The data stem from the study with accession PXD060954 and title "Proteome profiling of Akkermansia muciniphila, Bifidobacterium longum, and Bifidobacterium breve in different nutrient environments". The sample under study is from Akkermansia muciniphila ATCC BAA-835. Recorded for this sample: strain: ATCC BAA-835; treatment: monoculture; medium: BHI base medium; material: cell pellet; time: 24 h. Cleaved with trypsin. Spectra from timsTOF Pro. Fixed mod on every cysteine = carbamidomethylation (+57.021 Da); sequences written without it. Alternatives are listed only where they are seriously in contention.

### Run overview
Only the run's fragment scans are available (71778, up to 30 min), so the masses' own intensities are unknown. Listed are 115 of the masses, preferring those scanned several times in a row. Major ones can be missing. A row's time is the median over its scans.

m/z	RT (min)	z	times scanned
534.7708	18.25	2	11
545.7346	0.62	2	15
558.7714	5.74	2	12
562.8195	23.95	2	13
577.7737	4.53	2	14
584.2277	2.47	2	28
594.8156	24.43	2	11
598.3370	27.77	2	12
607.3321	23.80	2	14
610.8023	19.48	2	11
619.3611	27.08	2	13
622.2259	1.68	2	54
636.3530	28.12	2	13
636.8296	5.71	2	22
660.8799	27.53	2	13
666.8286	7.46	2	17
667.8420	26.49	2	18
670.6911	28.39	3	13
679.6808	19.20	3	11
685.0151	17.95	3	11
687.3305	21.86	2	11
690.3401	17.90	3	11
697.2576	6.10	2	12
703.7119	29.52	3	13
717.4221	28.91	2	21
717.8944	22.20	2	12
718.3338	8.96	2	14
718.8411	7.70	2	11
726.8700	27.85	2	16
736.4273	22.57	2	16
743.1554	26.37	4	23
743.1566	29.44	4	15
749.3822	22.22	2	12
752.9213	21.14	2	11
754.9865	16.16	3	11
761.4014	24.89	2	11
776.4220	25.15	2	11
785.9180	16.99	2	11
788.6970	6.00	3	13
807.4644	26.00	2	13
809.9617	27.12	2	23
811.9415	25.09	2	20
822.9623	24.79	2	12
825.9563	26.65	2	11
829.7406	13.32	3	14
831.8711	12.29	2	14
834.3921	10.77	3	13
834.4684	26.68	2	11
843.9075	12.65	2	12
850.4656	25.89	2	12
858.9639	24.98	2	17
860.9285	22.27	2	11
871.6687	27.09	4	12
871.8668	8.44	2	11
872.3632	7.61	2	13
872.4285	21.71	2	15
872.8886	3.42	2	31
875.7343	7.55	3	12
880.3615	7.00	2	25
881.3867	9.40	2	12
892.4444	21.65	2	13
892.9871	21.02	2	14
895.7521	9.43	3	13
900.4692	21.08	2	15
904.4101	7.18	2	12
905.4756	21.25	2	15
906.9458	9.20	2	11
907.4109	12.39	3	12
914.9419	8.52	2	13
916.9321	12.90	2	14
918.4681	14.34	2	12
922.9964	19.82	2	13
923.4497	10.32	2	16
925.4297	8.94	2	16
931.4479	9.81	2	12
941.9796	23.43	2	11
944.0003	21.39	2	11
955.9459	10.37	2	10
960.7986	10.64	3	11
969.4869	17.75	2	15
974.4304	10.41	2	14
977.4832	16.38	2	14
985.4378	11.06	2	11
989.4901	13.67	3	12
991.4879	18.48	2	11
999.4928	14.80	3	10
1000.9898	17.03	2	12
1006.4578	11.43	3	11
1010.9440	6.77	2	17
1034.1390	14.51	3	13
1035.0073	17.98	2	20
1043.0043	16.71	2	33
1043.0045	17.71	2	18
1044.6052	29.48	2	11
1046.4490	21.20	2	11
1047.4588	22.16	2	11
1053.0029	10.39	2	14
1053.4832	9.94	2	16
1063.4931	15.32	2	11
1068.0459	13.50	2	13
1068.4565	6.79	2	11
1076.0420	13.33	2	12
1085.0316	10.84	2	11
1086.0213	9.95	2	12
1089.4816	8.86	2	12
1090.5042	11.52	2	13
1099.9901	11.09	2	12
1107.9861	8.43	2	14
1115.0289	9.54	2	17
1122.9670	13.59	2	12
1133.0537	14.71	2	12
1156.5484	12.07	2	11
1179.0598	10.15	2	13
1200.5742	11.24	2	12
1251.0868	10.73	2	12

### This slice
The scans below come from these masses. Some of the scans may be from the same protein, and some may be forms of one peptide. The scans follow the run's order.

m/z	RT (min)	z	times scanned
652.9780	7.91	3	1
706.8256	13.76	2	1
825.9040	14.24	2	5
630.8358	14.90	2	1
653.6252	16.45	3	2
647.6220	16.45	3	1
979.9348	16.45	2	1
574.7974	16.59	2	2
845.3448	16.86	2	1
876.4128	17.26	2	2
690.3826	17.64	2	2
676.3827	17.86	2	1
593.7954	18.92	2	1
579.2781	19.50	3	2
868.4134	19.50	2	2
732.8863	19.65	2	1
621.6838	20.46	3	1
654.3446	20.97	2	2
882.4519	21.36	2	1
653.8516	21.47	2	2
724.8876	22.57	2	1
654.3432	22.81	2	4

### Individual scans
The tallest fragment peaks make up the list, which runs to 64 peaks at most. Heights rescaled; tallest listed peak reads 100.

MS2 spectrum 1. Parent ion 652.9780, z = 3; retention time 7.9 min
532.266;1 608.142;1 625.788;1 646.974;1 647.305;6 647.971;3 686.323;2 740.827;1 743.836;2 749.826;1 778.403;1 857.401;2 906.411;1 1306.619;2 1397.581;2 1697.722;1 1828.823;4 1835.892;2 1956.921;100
Annotation:
686.323 → y13²⁺
743.836 → y14²⁺ +D
857.401 → y16²⁺ +LN
1828.823 → y17 +D
1397.581 → b13
1697.722 → b16 +TQA
646.974 → precursor-H2O³⁺
647.305 → precursor-NH3³⁺
1956.921 → precursor
Sequence: KDLNDGENSHSEATQALK
Match probability: 90%
From: Uncharacterized protein (Amuc_1985, B2UNT0)

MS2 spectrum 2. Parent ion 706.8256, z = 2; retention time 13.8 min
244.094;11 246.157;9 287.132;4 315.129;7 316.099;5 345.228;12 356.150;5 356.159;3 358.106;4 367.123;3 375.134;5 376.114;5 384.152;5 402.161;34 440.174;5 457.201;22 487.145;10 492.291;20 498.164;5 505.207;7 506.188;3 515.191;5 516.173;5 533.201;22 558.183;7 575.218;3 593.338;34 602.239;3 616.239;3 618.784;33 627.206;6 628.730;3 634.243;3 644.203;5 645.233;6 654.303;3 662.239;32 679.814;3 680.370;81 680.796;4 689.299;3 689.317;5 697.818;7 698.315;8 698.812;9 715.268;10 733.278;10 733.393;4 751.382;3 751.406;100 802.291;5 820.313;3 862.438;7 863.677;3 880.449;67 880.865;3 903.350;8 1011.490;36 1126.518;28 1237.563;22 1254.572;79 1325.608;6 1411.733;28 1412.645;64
Annotation:
246.157 → y2 +AR
345.228 → y3 +V
492.291 → y4 +F
593.338 → y5 +T
680.370 → y6 +S
751.406 → y7 +A
880.449 → y8 +E
1011.490 → y9 +M
1126.518 → y10 +D
1254.572 → y11 +Q
1325.608 → y12 +A
287.132 → b3 +SAQ
402.161 → b4 +D
533.201 → b5 +M
662.239 → b6 +E
733.278 → b7 +A
820.313 → b8 +S
733.393 → y7-H2O
862.438 → y8-H2O
618.784 → y11-H2O²⁺
654.303 → y12-H2O²⁺
384.152 → b4-H2O
515.191 → b5-H2O
516.173 → b5-NH3
715.268 → b7-H2O
802.291 → b8-H2O
903.350 → b9-H2O
505.207 → a5
634.243 → a6
697.818 → precursor-H2O²⁺
698.315 → precursor-NH3²⁺
1412.645 → precursor
315.129 → internal AQD
358.106 → internal DME-H2O
375.134 → internal QDM
376.114 → internal DME
698.812 → precursor-NH3²⁺ M+1
Sequence: SAQDMEASTFVAR
Match probability: 99%
From: Uncharacterized protein (Amuc_1985, B2UNT0)

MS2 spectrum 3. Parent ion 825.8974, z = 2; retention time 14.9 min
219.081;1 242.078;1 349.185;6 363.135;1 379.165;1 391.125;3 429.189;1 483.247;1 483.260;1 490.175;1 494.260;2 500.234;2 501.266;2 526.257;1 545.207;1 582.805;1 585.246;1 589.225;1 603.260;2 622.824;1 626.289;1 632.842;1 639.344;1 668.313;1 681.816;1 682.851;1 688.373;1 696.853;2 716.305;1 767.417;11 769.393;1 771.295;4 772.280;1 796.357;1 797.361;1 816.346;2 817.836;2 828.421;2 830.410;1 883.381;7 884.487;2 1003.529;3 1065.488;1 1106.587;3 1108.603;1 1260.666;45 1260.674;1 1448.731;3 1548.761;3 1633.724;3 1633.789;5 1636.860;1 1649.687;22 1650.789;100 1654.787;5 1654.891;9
Annotation:
349.185 → y3 +SSR
767.417 → y7
1106.587 → y10 +PEI
1260.666 → y12 +PG
1448.731 → y14 +GM
391.125 → b4
545.207 → b6 +PG
771.295 → b8 +PE
242.078 → b3-H2O
363.135 → a4
1650.789 → precursor
494.260 → internal PGPEI
Sequence: DSGMPGPEIPHAISSR
Match probability: 90%
From: Glutamine amidotransferase class-II (Amuc_0458, B2UNI4)

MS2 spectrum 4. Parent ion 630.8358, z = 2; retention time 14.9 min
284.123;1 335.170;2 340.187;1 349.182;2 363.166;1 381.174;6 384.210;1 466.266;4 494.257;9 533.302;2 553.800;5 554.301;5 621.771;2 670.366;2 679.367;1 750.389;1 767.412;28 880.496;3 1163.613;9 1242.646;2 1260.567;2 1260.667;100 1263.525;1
Compared with scan 3, the neutral mass is about 390.12 Da lighter. The peaks in common include scan 3's y3 and y7. Shifted by that mass: scan 3's b8 to 381.174 (b4 here).
Annotation:
349.182 → y3 +SSR
533.302 → y5 +AI
670.366 → y6 +H
767.412 → y7 +P
384.210 → y7²⁺
880.496 → y8 +I
553.800 → y10²⁺ +PE
1163.613 → y11 +G
381.174 → b4
494.257 → b5 +I
750.389 → y7-NH3
363.166 → b4-H2O
466.266 → a5
1260.667 → precursor
284.123 → internal GPE
340.187 → internal PEI
554.301 → y10²⁺ M+1
Sequence: PGPEIPHAISSR
Match probability: 99%
From: Glutamine amidotransferase class-II (Amuc_0458, B2UNI4)

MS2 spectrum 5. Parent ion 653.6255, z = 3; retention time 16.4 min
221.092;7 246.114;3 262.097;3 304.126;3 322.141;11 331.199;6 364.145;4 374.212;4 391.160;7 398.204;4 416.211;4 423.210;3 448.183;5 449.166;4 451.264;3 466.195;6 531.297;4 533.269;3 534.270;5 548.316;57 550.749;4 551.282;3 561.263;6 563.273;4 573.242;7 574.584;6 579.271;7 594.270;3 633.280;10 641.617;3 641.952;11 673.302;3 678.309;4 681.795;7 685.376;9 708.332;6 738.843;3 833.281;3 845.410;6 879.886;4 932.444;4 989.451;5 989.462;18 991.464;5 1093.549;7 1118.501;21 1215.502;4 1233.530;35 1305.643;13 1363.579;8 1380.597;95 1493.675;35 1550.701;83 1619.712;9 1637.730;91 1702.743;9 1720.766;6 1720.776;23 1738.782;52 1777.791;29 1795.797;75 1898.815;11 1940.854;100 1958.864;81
Annotation:
451.264 → y3 +YLR
548.316 → y4 +P
685.376 → y5 +H
845.410 → y6 +C
423.210 → y6²⁺
932.444 → y7 +S
989.462 → y8 +G
1118.501 → y9 +E
1233.530 → y10 +D
1380.597 → y11 +F
1493.675 → y12 +L
1550.701 → y13 +G
1637.730 → y14 +S
1738.782 → y15 +T
1795.797 → y16 +G
221.092 → b2 +YG
322.141 → b3 +T
466.195 → b5 +SG
579.271 → b6 +L
531.297 → y4-NH3
550.749 → y9-H2O²⁺
1215.502 → y10-H2O
1363.579 → y11-NH3
681.795 → y11-H2O²⁺
738.843 → y12-NH3²⁺
1619.712 → y14-H2O
1720.776 → y15-H2O
1777.791 → y16-H2O
304.126 → b3-H2O
391.160 → b4-H2O
448.183 → b5-H2O
561.263 → b6-H2O
708.332 → b7-H2O
551.282 → a6
1958.864 → precursor
449.166 → internal FDEG
Sequence: YGTSGLFDEGSCHPYLR
Match probability: 99%
From: Glutamine amidotransferase class-II (Amuc_0458, B2UNI4)

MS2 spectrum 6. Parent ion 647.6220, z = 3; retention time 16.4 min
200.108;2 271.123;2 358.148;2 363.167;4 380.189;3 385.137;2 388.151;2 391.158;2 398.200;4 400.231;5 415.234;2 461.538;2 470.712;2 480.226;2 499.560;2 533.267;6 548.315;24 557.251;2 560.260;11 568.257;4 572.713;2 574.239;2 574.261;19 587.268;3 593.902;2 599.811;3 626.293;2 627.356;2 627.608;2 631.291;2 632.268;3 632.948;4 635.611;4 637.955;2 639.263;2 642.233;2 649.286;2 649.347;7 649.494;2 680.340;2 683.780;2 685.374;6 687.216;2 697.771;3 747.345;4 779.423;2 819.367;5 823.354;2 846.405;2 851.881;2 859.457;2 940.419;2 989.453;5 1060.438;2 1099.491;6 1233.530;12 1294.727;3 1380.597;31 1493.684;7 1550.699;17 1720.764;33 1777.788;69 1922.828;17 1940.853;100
Against scan 5, this peptide measures about 18.01 Da lighter. The peaks in common include scan 5's y4, y5, y8, y10, y11, y12 and y13. Moved by the same mass: that scan's y15 to 1720.764, y16 to 1777.788.
Annotation:
548.315 → y4
685.374 → y5 +H
989.453 → y8 +GSC
1233.530 → y10 +DE
1380.597 → y11 +F
1493.684 → y12 +L
747.345 → y12²⁺
1550.699 → y13 +G
819.367 → y14²⁺ +S
1720.764 → y15 +T(-h2o)
574.261 → y15³⁺
1777.788 → y16 +G
391.158 → b4
823.354 → b8
851.881 → y15-H2O²⁺
363.167 → a4
1940.853 → precursor
Sequence: YGT(-h2o)SGLFDEGSCHPYLR
Match probability: 85%
From: Glutamine amidotransferase class-II (Amuc_0458, B2UNI4)

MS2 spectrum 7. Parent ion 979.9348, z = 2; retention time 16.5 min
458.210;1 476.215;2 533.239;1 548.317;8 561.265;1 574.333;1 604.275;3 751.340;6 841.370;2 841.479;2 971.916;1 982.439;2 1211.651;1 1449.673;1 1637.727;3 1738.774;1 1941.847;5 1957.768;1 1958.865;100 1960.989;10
The same neutral mass as scan 5, at another charge and at about the same time. The peaks in common include scan 5's y4, y14 and y15.
Annotation:
548.317 → y4
1637.727 → y14
1738.774 → y15 +T
841.370 → b8
561.265 → b6-H2O
1958.865 → precursor
Sequence: YGTSGLFDEGSCHPYLR
Match probability: 90%
From: Glutamine amidotransferase class-II (Amuc_0458, B2UNI4)

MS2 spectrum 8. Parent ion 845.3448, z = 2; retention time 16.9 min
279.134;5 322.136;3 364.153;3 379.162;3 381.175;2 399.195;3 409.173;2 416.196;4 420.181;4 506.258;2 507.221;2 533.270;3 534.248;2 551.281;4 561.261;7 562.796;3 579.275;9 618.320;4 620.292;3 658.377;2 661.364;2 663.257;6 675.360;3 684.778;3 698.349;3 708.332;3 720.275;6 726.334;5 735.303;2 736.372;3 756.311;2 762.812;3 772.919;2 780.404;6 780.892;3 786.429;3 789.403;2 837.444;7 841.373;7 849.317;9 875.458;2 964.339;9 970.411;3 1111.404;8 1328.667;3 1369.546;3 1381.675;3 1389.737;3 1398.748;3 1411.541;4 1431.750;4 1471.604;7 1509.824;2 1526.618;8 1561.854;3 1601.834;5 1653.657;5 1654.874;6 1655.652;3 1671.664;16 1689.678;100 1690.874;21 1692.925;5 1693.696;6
Against scan 5, the neutral mass is about 269.18 Da lighter. Recurring here: that scan's b3 and b6. Shifted by that mass: scan 5's y4 to 279.134 (y2 here), y5 to 416.196 (y3 here), y7 to 663.257 (y5 here), y8 to 720.275 (y6 here), y9 to 849.317 (y7 here).
Annotation:
279.134 → y2 +PY
416.196 → y3 +H
663.257 → y5 +SC
720.275 → y6 +G
849.317 → y7 +E
964.339 → y8 +D
1111.404 → y9 +F
684.778 → y12²⁺ +SGL
735.303 → y13²⁺ +T
1526.618 → y14 +G
322.136 → b3 +YGT
409.173 → b4 +S
579.275 → b6 +GL
726.334 → b7 +F
841.373 → b8 +D
970.411 → b9 +E
1411.541 → b13
561.261 → b6-H2O
708.332 → b7-H2O
381.175 → a4
551.281 → a6
698.349 → a7
1689.678 → precursor
Sequence: YGTSGLFDEGSCHPY
Match probability: 99%
From: Glutamine amidotransferase class-II (Amuc_0458, B2UNI4)

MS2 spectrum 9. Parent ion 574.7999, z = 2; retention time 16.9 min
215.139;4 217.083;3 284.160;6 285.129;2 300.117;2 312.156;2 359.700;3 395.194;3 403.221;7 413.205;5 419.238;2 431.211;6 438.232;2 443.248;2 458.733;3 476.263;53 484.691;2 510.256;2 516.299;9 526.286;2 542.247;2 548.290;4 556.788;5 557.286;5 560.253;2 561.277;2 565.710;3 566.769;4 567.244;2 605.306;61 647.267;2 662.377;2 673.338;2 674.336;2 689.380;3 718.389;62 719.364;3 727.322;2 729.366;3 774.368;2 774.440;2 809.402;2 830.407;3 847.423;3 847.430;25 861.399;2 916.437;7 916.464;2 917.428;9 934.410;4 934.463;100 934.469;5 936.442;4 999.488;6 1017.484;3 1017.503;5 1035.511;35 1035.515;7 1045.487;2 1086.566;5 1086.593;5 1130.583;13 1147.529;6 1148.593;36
Annotation:
419.238 → y3 +MIR
476.263 → y4 +G
605.306 → y5 +E
718.389 → y6 +L
359.700 → y6²⁺
847.430 → y7 +E
934.469 → y8 +S
1035.515 → y9 +T
215.139 → b2 +IT
431.211 → b4 +SE
673.338 → b6 +LE
861.399 → b8 +GM
830.407 → y7-NH3
916.464 → y8-H2O
917.428 → y8-NH3
458.733 → y8-H2O²⁺
1017.503 → y9-H2O
284.160 → b3-H2O
413.205 → b4-H2O
526.286 → b5-H2O
403.221 → a4
1148.593 → precursor
Sequence: ITSELEGMIR
Match probability: 99%
From: Uncharacterized protein (Amuc_1985, B2UNT0)

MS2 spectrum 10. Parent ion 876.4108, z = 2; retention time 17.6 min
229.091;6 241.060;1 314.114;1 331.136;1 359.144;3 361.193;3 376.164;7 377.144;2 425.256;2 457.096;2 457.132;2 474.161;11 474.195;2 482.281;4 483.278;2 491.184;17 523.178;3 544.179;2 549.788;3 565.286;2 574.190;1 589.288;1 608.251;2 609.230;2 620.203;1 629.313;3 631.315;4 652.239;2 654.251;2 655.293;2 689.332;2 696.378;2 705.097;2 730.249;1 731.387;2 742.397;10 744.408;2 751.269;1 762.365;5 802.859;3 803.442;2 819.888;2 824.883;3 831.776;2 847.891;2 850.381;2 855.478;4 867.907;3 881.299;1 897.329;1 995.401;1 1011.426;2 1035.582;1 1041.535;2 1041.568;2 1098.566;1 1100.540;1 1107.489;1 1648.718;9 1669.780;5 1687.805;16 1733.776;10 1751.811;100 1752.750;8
Annotation:
425.256 → y3 +HLR
482.281 → y4 +G
629.313 → y5 +M(ox)
742.397 → y6 +L
855.478 → y7 +I
1041.535 → y9 +GE
1098.566 → y10 +G
549.788 → y10²⁺
631.315 → y11²⁺ +Y
762.365 → y13²⁺ +FD
229.091 → b2 +NN
376.164 → b3 +F
491.184 → b4 +D
654.251 → b5 +Y
897.329 → b8 +GGE
474.161 → b4-NH3
751.269 → b7-NH3
867.907 → precursor-NH3²⁺
1751.811 → precursor
377.144 → internal NFD
Sequence: NNFDYGGEILM(ox)GHLR
Match probability: 99%
From: Glutamine amidotransferase class-II (Amuc_0458, B2UNI4)

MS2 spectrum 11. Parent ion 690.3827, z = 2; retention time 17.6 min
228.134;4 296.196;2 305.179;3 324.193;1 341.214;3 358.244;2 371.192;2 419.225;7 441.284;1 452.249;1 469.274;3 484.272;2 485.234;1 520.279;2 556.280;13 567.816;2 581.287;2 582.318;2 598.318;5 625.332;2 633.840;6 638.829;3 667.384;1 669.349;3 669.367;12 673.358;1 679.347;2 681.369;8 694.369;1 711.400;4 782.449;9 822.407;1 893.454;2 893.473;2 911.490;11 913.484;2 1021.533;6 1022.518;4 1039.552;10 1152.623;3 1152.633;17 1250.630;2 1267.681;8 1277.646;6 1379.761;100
Annotation:
305.179 → y3 +SAK
419.225 → y4 +N
556.280 → y5 +H
669.367 → y6 +I
782.449 → y7 +I
911.490 → y8 +E
1039.552 → y9 +Q
520.279 → y9²⁺
1152.633 → y10 +I
633.840 → y11²⁺ +N
228.134 → b2 +LN
341.214 → b3 +I
469.274 → b4 +Q
598.318 → b5 +E
711.400 → b6 +I
893.473 → y8-H2O
1021.533 → y9-H2O
1022.518 → y9-NH3
567.816 → y10-H2O²⁺
625.332 → y11-NH3²⁺
324.193 → b3-NH3
452.249 → b4-NH3
581.287 → b5-NH3
694.369 → b6-NH3
441.284 → a4
681.369 → precursor-H2O²⁺
1379.761 → precursor
371.192 → internal IQE
484.272 → internal IQEI
485.234 → internal NIQE
Sequence: LNIQEIIHNSAK
Match probability: 99%
From: Glutamine amidotransferase class-II (Amuc_0458, B2UNI4)

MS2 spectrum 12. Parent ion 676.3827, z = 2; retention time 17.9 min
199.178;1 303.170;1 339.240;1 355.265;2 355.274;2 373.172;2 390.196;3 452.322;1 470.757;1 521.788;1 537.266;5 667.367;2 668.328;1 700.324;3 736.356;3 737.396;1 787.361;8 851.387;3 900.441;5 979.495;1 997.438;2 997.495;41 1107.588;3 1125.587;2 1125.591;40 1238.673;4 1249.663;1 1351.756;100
Annotation:
390.196 → y3 +QDK
537.266 → y4 +F
700.324 → y5 +Y
787.361 → y6 +S
900.441 → y7 +L
997.495 → y8 +P
1125.591 → y9 +K
1238.673 → y10 +L
355.274 → b3 +LLK
452.322 → b4 +P
373.172 → y3-NH3
979.495 → y8-H2O
1107.588 → y9-H2O
199.178 → a2
1351.756 → precursor
339.240 → internal LKP
Sequence: LLKPLSYFQDK
Match probability: 99%
From: Glutamine amidotransferase class-II (Amuc_0458, B2UNI4)

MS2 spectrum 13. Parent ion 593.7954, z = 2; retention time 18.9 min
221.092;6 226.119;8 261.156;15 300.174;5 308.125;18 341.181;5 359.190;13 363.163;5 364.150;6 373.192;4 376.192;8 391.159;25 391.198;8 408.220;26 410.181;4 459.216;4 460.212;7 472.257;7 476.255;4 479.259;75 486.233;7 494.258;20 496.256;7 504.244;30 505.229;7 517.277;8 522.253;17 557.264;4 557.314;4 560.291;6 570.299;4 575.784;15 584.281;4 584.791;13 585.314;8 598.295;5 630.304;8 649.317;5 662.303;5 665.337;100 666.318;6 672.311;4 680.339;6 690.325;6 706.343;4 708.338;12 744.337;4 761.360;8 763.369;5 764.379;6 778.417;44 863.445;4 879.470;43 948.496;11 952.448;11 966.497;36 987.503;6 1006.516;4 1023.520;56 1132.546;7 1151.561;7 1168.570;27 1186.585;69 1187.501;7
Annotation:
261.156 → y2 +NK
408.220 → y3 +F
479.259 → y4 +A
665.337 → y5 +W
778.417 → y6 +L
879.470 → y7 +T
966.497 → y8 +S
1023.520 → y9 +G
221.092 → b2 +YG
308.125 → b3 +S
522.253 → b5 +TL
708.338 → b6 +W
391.198 → y3-NH3
948.496 → y8-H2O
1006.516 → y9-NH3
391.159 → b4-H2O
504.244 → b5-H2O
690.325 → b6-H2O
761.360 → b7-H2O
494.258 → a5
680.339 → a6
584.791 → precursor-H2O²⁺
1186.585 → precursor
359.190 → internal GSTL
472.257 → internal TLWA
Sequence: YGSTLWAFNK
Match probability: 99%
From: Glutamine amidotransferase class-II (Amuc_0458, B2UNI4)

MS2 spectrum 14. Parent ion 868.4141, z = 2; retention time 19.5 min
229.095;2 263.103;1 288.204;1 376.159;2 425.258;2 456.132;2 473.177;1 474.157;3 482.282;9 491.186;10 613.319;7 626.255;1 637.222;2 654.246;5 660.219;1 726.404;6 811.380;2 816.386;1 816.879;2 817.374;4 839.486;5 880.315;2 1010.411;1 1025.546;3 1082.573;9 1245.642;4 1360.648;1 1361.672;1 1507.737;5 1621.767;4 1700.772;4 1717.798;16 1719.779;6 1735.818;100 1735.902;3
Relative to scan 10, the neutral mass is about 15.99 Da lighter. Shared peaks include that scan's b2, b3, b4, b5, y3 and y4. Moved by the same mass: that scan's y5 to 613.319, y6 to 726.404, y7 to 839.486, y9 to 1025.546, y10 to 1082.573.
Annotation:
288.204 → y2 +LR
425.258 → y3 +H
482.282 → y4 +G
613.319 → y5 +M
726.404 → y6 +L
839.486 → y7 +I
1025.546 → y9 +GE
1082.573 → y10 +G
1245.642 → y11 +Y
1360.648 → y12 +D
1507.737 → y13 +F
1621.767 → y14 +N
811.380 → y14²⁺
229.095 → b2 +NN
376.159 → b3 +F
491.186 → b4 +D
654.246 → b5 +Y
1010.411 → b9
473.177 → b4-H2O
474.157 → b4-NH3
637.222 → b5-NH3
880.315 → b8-NH3
626.255 → a5
1735.818 → precursor
Sequence: NNFDYGGEILMGHLR
Match probability: 99%
From: Glutamine amidotransferase class-II (Amuc_0458, B2UNI4)

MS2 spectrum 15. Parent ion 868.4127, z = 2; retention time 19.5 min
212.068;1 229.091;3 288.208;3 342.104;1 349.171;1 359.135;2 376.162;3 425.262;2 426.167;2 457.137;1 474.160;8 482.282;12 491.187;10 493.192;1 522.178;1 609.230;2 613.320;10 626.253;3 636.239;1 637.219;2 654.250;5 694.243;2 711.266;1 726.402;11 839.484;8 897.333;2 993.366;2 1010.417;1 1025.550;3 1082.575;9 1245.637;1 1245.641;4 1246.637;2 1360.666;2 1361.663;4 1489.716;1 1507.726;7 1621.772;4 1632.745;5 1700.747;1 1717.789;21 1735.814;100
The same precursor as scan 14 and at about the same time. Recurring here: scan 14's y6, y7, y9, y10, y11, y12, y13 and y14.
Annotation:
425.262 → y3 +HLR
482.282 → y4 +G
613.320 → y5 +M
726.402 → y6 +L
839.484 → y7 +I
1025.550 → y9 +GE
1082.575 → y10 +G
1245.641 → y11 +Y
1360.666 → y12 +D
1507.726 → y13 +F
1621.772 → y14 +N
229.091 → b2 +NN
376.162 → b3 +F
491.187 → b4 +D
654.250 → b5 +Y
711.266 → b6 +G
897.333 → b8 +GE
1010.417 → b9 +I
1489.716 → y13-H2O
212.068 → b2-NH3
359.135 → b3-NH3
474.160 → b4-NH3
636.239 → b5-H2O
637.219 → b5-NH3
694.243 → b6-NH3
626.253 → a5
1735.814 → precursor
426.167 → internal FDY
1246.637 → y11 M+1
Sequence: NNFDYGGEILMGHLR
Match probability: 99%
From: Glutamine amidotransferase class-II (Amuc_0458, B2UNI4)

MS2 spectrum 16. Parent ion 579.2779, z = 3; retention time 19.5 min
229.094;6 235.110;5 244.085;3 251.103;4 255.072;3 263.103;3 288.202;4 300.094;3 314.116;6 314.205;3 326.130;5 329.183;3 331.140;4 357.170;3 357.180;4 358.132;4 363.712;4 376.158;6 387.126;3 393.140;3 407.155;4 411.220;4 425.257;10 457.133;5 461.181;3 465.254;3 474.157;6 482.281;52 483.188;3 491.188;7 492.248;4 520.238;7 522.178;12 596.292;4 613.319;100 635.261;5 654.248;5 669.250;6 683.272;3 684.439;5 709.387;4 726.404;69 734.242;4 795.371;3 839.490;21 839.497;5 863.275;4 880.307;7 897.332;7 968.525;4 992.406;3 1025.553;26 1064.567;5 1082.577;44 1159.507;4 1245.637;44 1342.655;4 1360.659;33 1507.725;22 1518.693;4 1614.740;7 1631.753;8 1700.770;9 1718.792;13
The same neutral mass as scan 15, in a different charge state and at about the same time. Recurring here: that scan's y5, y6, y7, y9, y10, y11, y12 and y13.
Annotation:
288.202 → y2 +LR
425.257 → y3 +H
482.281 → y4 +G
613.319 → y5 +M
726.404 → y6 +L
363.712 → y6²⁺
839.490 → y7 +I
968.525 → y8 +E
1025.553 → y9 +G
1082.577 → y10 +G
1245.637 → y11 +Y
1360.659 → y12 +D
1507.725 → y13 +F
229.094 → b2 +NN
376.158 → b3 +F
491.188 → b4 +D
654.248 → b5 +Y
897.332 → b8 +GGE
465.254 → y4-NH3
596.292 → y5-NH3
709.387 → y6-NH3
1064.567 → y10-H2O
1342.655 → y12-H2O
474.157 → b4-NH3
880.307 → b8-NH3
992.406 → b9-H2O
263.103 → internal FD
393.140 → internal DYGG
407.155 → internal YGGE
483.188 → internal FDYG
Sequence: NNFDYGGEILMGHLR
Match probability: 99%
From: Glutamine amidotransferase class-II (Amuc_0458, B2UNI4)

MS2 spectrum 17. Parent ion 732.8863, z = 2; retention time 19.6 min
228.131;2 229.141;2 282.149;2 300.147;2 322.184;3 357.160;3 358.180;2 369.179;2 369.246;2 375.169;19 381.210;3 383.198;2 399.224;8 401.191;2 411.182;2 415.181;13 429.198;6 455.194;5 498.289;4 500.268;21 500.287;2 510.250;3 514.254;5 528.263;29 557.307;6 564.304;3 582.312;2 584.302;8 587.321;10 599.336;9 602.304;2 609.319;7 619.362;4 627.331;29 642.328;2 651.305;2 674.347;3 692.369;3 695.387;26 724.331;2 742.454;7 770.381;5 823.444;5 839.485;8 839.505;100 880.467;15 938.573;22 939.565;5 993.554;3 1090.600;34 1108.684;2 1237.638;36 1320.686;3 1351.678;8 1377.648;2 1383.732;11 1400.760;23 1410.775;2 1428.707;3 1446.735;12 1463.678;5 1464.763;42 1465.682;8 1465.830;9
Annotation:
322.184 → y2 +FR
695.387 → y5 +PYL
823.444 → y6 +Q
880.467 → y7 +G
993.554 → y8 +L
1090.600 → y9 +P
1237.638 → y10 +M(ox)
1351.678 → y11 +N
228.131 → b2 +LN
375.169 → b3 +M(ox)
642.328 → b6 +PLG
770.381 → b7 +Q
357.160 → b3-H2O
455.194 → b4-NH3
1464.763 → precursor
358.180 → internal M(ox)PL
Sequence: LNM(ox)PLGQPYLFR
Match probability: 99%
From: Glutamine amidotransferase class-II (Amuc_0458, B2UNI4)

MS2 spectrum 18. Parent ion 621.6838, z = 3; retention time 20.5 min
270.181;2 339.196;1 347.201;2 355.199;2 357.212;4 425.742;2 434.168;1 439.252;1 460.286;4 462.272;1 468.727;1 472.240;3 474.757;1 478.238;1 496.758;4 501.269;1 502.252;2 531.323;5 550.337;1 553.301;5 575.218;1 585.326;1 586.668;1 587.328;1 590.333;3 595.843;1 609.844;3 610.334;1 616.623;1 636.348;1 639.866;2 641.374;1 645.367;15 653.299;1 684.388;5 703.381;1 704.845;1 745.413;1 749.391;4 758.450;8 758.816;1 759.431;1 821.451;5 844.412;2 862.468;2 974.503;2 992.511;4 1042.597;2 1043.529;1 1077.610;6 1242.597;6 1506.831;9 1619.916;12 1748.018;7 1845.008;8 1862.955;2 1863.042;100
Annotation:
347.201 → y3 +TAR
460.286 → y4 +I
531.323 → y5 +A
645.367 → y6 +N
758.450 → y7 +L
1042.597 → y10 +GNI
590.333 → y11²⁺ +H
639.866 → y12²⁺ +V
1506.831 → y14 +DL
1619.916 → y15 +L
1748.018 → y16 +K
357.212 → b3 +DKL
472.240 → b4 +D
585.326 → b5 +L
684.388 → b6 +V
821.451 → b7 +H
992.511 → b9 +GN
496.758 → b9²⁺
553.301 → b10²⁺ +I
609.844 → b11²⁺ +L
745.413 → y14-NH3²⁺
974.503 → b9-H2O
1863.042 → precursor
Sequence: DKLDLVHGNILNAITAR
Match probability: 99%
From: Uncharacterized protein (Amuc_1985, B2UNT0)

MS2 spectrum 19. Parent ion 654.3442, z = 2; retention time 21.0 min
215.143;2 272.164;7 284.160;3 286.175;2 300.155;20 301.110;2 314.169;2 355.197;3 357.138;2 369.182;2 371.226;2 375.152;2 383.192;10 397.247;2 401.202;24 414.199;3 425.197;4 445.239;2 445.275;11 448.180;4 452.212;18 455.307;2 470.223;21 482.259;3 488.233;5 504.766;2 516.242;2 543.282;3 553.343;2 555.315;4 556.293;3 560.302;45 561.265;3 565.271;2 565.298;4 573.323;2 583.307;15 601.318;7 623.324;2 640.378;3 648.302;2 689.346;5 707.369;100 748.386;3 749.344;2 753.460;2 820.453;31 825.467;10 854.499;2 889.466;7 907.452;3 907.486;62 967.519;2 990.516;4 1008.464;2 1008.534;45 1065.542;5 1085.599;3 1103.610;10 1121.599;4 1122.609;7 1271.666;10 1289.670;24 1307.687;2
Annotation:
445.275 → y4
560.302 → y5 +N(deam)
707.369 → y6 +F
820.453 → y7 +I
907.486 → y8 +S
1008.534 → y9 +T
504.766 → y9²⁺
300.155 → b3 +DAL
401.202 → b4 +T
488.233 → b5 +S
601.318 → b6 +I
748.386 → b7 +F
371.226 → y3-NH3
445.239 → y8-H2O²⁺
990.516 → y9-H2O
1103.610 → y10-H2O
383.192 → b4-H2O
470.223 → b5-H2O
583.307 → b6-H2O
573.323 → a6
1307.687 → precursor
286.175 → internal ALT
414.199 → internal N(deam)GQI
448.180 → internal FN(deam)GQ
Sequence: DALTSIFN(deam)GQIK
Match probability: 99%
From: Glutamine amidotransferase class-II (Amuc_0458, B2UNI4)

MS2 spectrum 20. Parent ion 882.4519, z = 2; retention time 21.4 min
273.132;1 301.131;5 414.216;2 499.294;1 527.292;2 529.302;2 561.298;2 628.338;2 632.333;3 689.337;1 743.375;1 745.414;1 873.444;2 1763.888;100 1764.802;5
Annotation:
561.298 → y5
632.333 → y6 +A
745.414 → y7 +I
301.131 → b2 +HY
414.216 → b3 +L
527.292 → b4 +I
628.338 → b5 +T
743.375 → b6 +D
273.132 → a2
873.444 → precursor-H2O²⁺
1763.888 → precursor
Sequence: HYLITDEFIAVASER
Match probability: 99%
From: Glutamine amidotransferase class-II (Amuc_0458, B2UNI4)

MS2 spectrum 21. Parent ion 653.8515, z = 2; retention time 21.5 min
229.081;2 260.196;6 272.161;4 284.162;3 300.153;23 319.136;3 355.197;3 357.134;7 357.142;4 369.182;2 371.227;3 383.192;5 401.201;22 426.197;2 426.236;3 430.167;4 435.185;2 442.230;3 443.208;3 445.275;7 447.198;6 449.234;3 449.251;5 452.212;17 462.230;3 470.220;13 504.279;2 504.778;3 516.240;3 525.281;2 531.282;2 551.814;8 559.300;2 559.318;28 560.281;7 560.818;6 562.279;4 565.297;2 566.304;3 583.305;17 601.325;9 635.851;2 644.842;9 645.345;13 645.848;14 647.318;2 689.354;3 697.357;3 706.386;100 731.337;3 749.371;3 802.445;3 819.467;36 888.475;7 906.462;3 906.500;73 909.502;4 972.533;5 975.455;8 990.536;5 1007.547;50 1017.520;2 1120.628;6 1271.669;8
Against scan 19, the neutral mass is about 0.99 Da lighter. Shared peaks include that scan's b3, b4 and y4. Moved by the same mass: that scan's y5 to 559.318, y6 to 706.386, y7 to 819.467, y8 to 906.500, y9 to 1007.547.
Annotation:
260.196 → y2 +IK
445.275 → y4 +GQ
559.318 → y5 +N
706.386 → y6 +F
819.467 → y7 +I
906.500 → y8 +S
1007.547 → y9 +T
504.279 → y9²⁺
1120.628 → y10 +L
560.818 → y10²⁺
300.153 → b3 +DAL
401.201 → b4 +T
371.227 → y3-NH3
689.354 → y6-NH3
802.445 → y7-NH3
551.814 → y10-H2O²⁺
383.192 → b4-H2O
470.220 → b5-H2O
583.305 → b6-H2O
272.161 → a3
644.842 → precursor-H2O²⁺
645.345 → precursor-NH3²⁺
319.136 → internal FNG
447.198 → internal FNGQ
462.230 → internal SIFN
645.848 → precursor-NH3²⁺ M+1
Sequence: DALTSIFNGQIK
Match probability: 99%
From: Glutamine amidotransferase class-II (Amuc_0458, B2UNI4)

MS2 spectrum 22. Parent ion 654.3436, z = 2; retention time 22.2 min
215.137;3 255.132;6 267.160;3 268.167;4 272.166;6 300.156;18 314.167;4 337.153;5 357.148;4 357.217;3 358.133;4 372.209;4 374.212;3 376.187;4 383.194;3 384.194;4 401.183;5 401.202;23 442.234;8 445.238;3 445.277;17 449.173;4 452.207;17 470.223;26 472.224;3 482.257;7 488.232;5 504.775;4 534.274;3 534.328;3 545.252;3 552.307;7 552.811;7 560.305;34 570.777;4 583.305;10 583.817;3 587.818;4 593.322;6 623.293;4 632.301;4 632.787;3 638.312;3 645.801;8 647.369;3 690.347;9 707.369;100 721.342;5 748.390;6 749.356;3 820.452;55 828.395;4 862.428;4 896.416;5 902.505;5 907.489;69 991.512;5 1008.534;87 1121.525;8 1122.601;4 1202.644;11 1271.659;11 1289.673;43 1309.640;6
Same precursor as scan 19. Shared peaks include scan 19's b7, y4, y5, y6, y7, y8, y9 and y9²⁺.
Annotation:
445.277 → y4
560.305 → y5 +N(deam)
707.369 → y6 +F
820.452 → y7 +I
907.489 → y8 +S
1008.534 → y9 +T
504.775 → y9²⁺
300.156 → b3 +DAL
401.202 → b4 +T
488.232 → b5 +S
748.390 → b7 +IF
690.347 → y6-NH3
445.238 → y8-H2O²⁺
991.512 → y9-NH3
552.307 → y10-H2O²⁺
552.811 → y10-NH3²⁺
587.818 → y11-H2O²⁺
383.194 → b4-H2O
470.223 → b5-H2O
583.305 → b6-H2O
272.166 → a3
215.137 → internal LT
376.187 → internal IFN(deam)
Sequence: DALTSIFN(deam)GQIK
Match probability: 98%
From: Glutamine amidotransferase class-II (Amuc_0458, B2UNI4)

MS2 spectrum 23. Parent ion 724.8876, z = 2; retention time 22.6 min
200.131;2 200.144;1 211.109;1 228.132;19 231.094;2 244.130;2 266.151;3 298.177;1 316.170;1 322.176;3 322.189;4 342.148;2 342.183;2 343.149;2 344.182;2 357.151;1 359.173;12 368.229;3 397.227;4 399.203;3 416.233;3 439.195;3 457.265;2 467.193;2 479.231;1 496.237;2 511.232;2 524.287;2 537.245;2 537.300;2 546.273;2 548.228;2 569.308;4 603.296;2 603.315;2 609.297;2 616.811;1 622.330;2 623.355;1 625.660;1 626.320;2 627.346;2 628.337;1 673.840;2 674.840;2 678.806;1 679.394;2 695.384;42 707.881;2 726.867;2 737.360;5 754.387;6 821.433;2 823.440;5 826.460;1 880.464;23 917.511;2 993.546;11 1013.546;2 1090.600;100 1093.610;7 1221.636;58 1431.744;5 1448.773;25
Against scan 17, the neutral mass is about 16.00 Da lighter. The peaks in common include scan 17's b2, y2, y5, y6, y7, y8 and y9. Moved by the same mass: that scan's b3 to 359.173, b7 to 754.387, y10 to 1221.636.
Annotation:
322.189 → y2 +FR
695.384 → y5 +PYL
823.440 → y6 +Q
880.464 → y7 +G
993.546 → y8 +L
1090.600 → y9 +P
1221.636 → y10 +M
228.132 → b2 +LN
359.173 → b3 +M
569.308 → b5 +PL
754.387 → b7 +GQ
211.109 → b2-NH3
342.148 → b3-NH3
439.195 → b4-NH3
609.297 → b6-NH3
737.360 → b7-NH3
1448.773 → precursor
342.183 → internal MPL
399.203 → internal MPLG
Sequence: LNMPLGQPYLFR
Match probability: 99%
From: Glutamine amidotransferase class-II (Amuc_0458, B2UNI4)

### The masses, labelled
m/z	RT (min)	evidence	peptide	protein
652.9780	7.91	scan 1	KDLNDGENSHSEATQALK	Uncharacterized protein (B2UNT0)
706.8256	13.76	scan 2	SAQDMEASTFVAR	Uncharacterized protein (B2UNT0)
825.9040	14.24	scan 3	DSGMPGPEIPHAISSR	Glutamine amidotransferase class-II (B2UNI4)
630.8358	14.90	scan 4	PGPEIPHAISSR	Glutamine amidotransferase class-II (B2UNI4)
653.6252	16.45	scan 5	YGTSGLFDEGSCHPYLR	Glutamine amidotransferase class-II (B2UNI4)
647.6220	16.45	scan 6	YGT(-h2o)SGLFDEGSCHPYLR	Glutamine amidotransferase class-II (B2UNI4)
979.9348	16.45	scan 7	YGTSGLFDEGSCHPYLR	Glutamine amidotransferase class-II (B2UNI4)
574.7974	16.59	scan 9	ITSELEGMIR	Uncharacterized protein (B2UNT0)
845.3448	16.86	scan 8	YGTSGLFDEGSCHPY	Glutamine amidotransferase class-II (B2UNI4)
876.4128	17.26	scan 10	NNFDYGGEILM(ox)GHLR	Glutamine amidotransferase class-II (B2UNI4)
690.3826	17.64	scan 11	LNIQEIIHNSAK	Glutamine amidotransferase class-II (B2UNI4)
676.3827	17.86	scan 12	LLKPLSYFQDK	Glutamine amidotransferase class-II (B2UNI4)
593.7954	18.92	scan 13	YGSTLWAFNK	Glutamine amidotransferase class-II (B2UNI4)
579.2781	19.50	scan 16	NNFDYGGEILMGHLR	Glutamine amidotransferase class-II (B2UNI4)
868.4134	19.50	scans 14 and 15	NNFDYGGEILMGHLR	Glutamine amidotransferase class-II (B2UNI4)
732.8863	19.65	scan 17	LNM(ox)PLGQPYLFR	Glutamine amidotransferase class-II (B2UNI4)
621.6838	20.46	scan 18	DKLDLVHGNILNAITAR	Uncharacterized protein (B2UNT0)
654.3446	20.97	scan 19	DALTSIFN(deam)GQIK	Glutamine amidotransferase class-II (B2UNI4)
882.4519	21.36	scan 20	HYLITDEFIAVASER	Glutamine amidotransferase class-II (B2UNI4)
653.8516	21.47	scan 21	DALTSIFNGQIK	Glutamine amidotransferase class-II (B2UNI4)
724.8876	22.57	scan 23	LNMPLGQPYLFR	Glutamine amidotransferase class-II (B2UNI4)
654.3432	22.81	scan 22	DALTSIFN(deam)GQIK	Glutamine amidotransferase class-II (B2UNI4)

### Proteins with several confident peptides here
- Scans 1, 2, 9 and 18: 4 peptides of Uncharacterized protein (Amuc_1985, B2UNT0). These scans cover residues 508-517, 625-642, 651-663 and 748-764 of its 848 residues.
- Scans 3, 4, 5, 6, 7, 8, 10, 11, 12, 13, 14, 15, 16, 17, 19, 20, 21, 22 and 23: 11 peptides of Glutamine amidotransferase class-II (Amuc_0458, B2UNI4). These scans cover residues 16-36, 59-70, 77-88, 109-140, 204-231 and 261-275 of its 639 residues.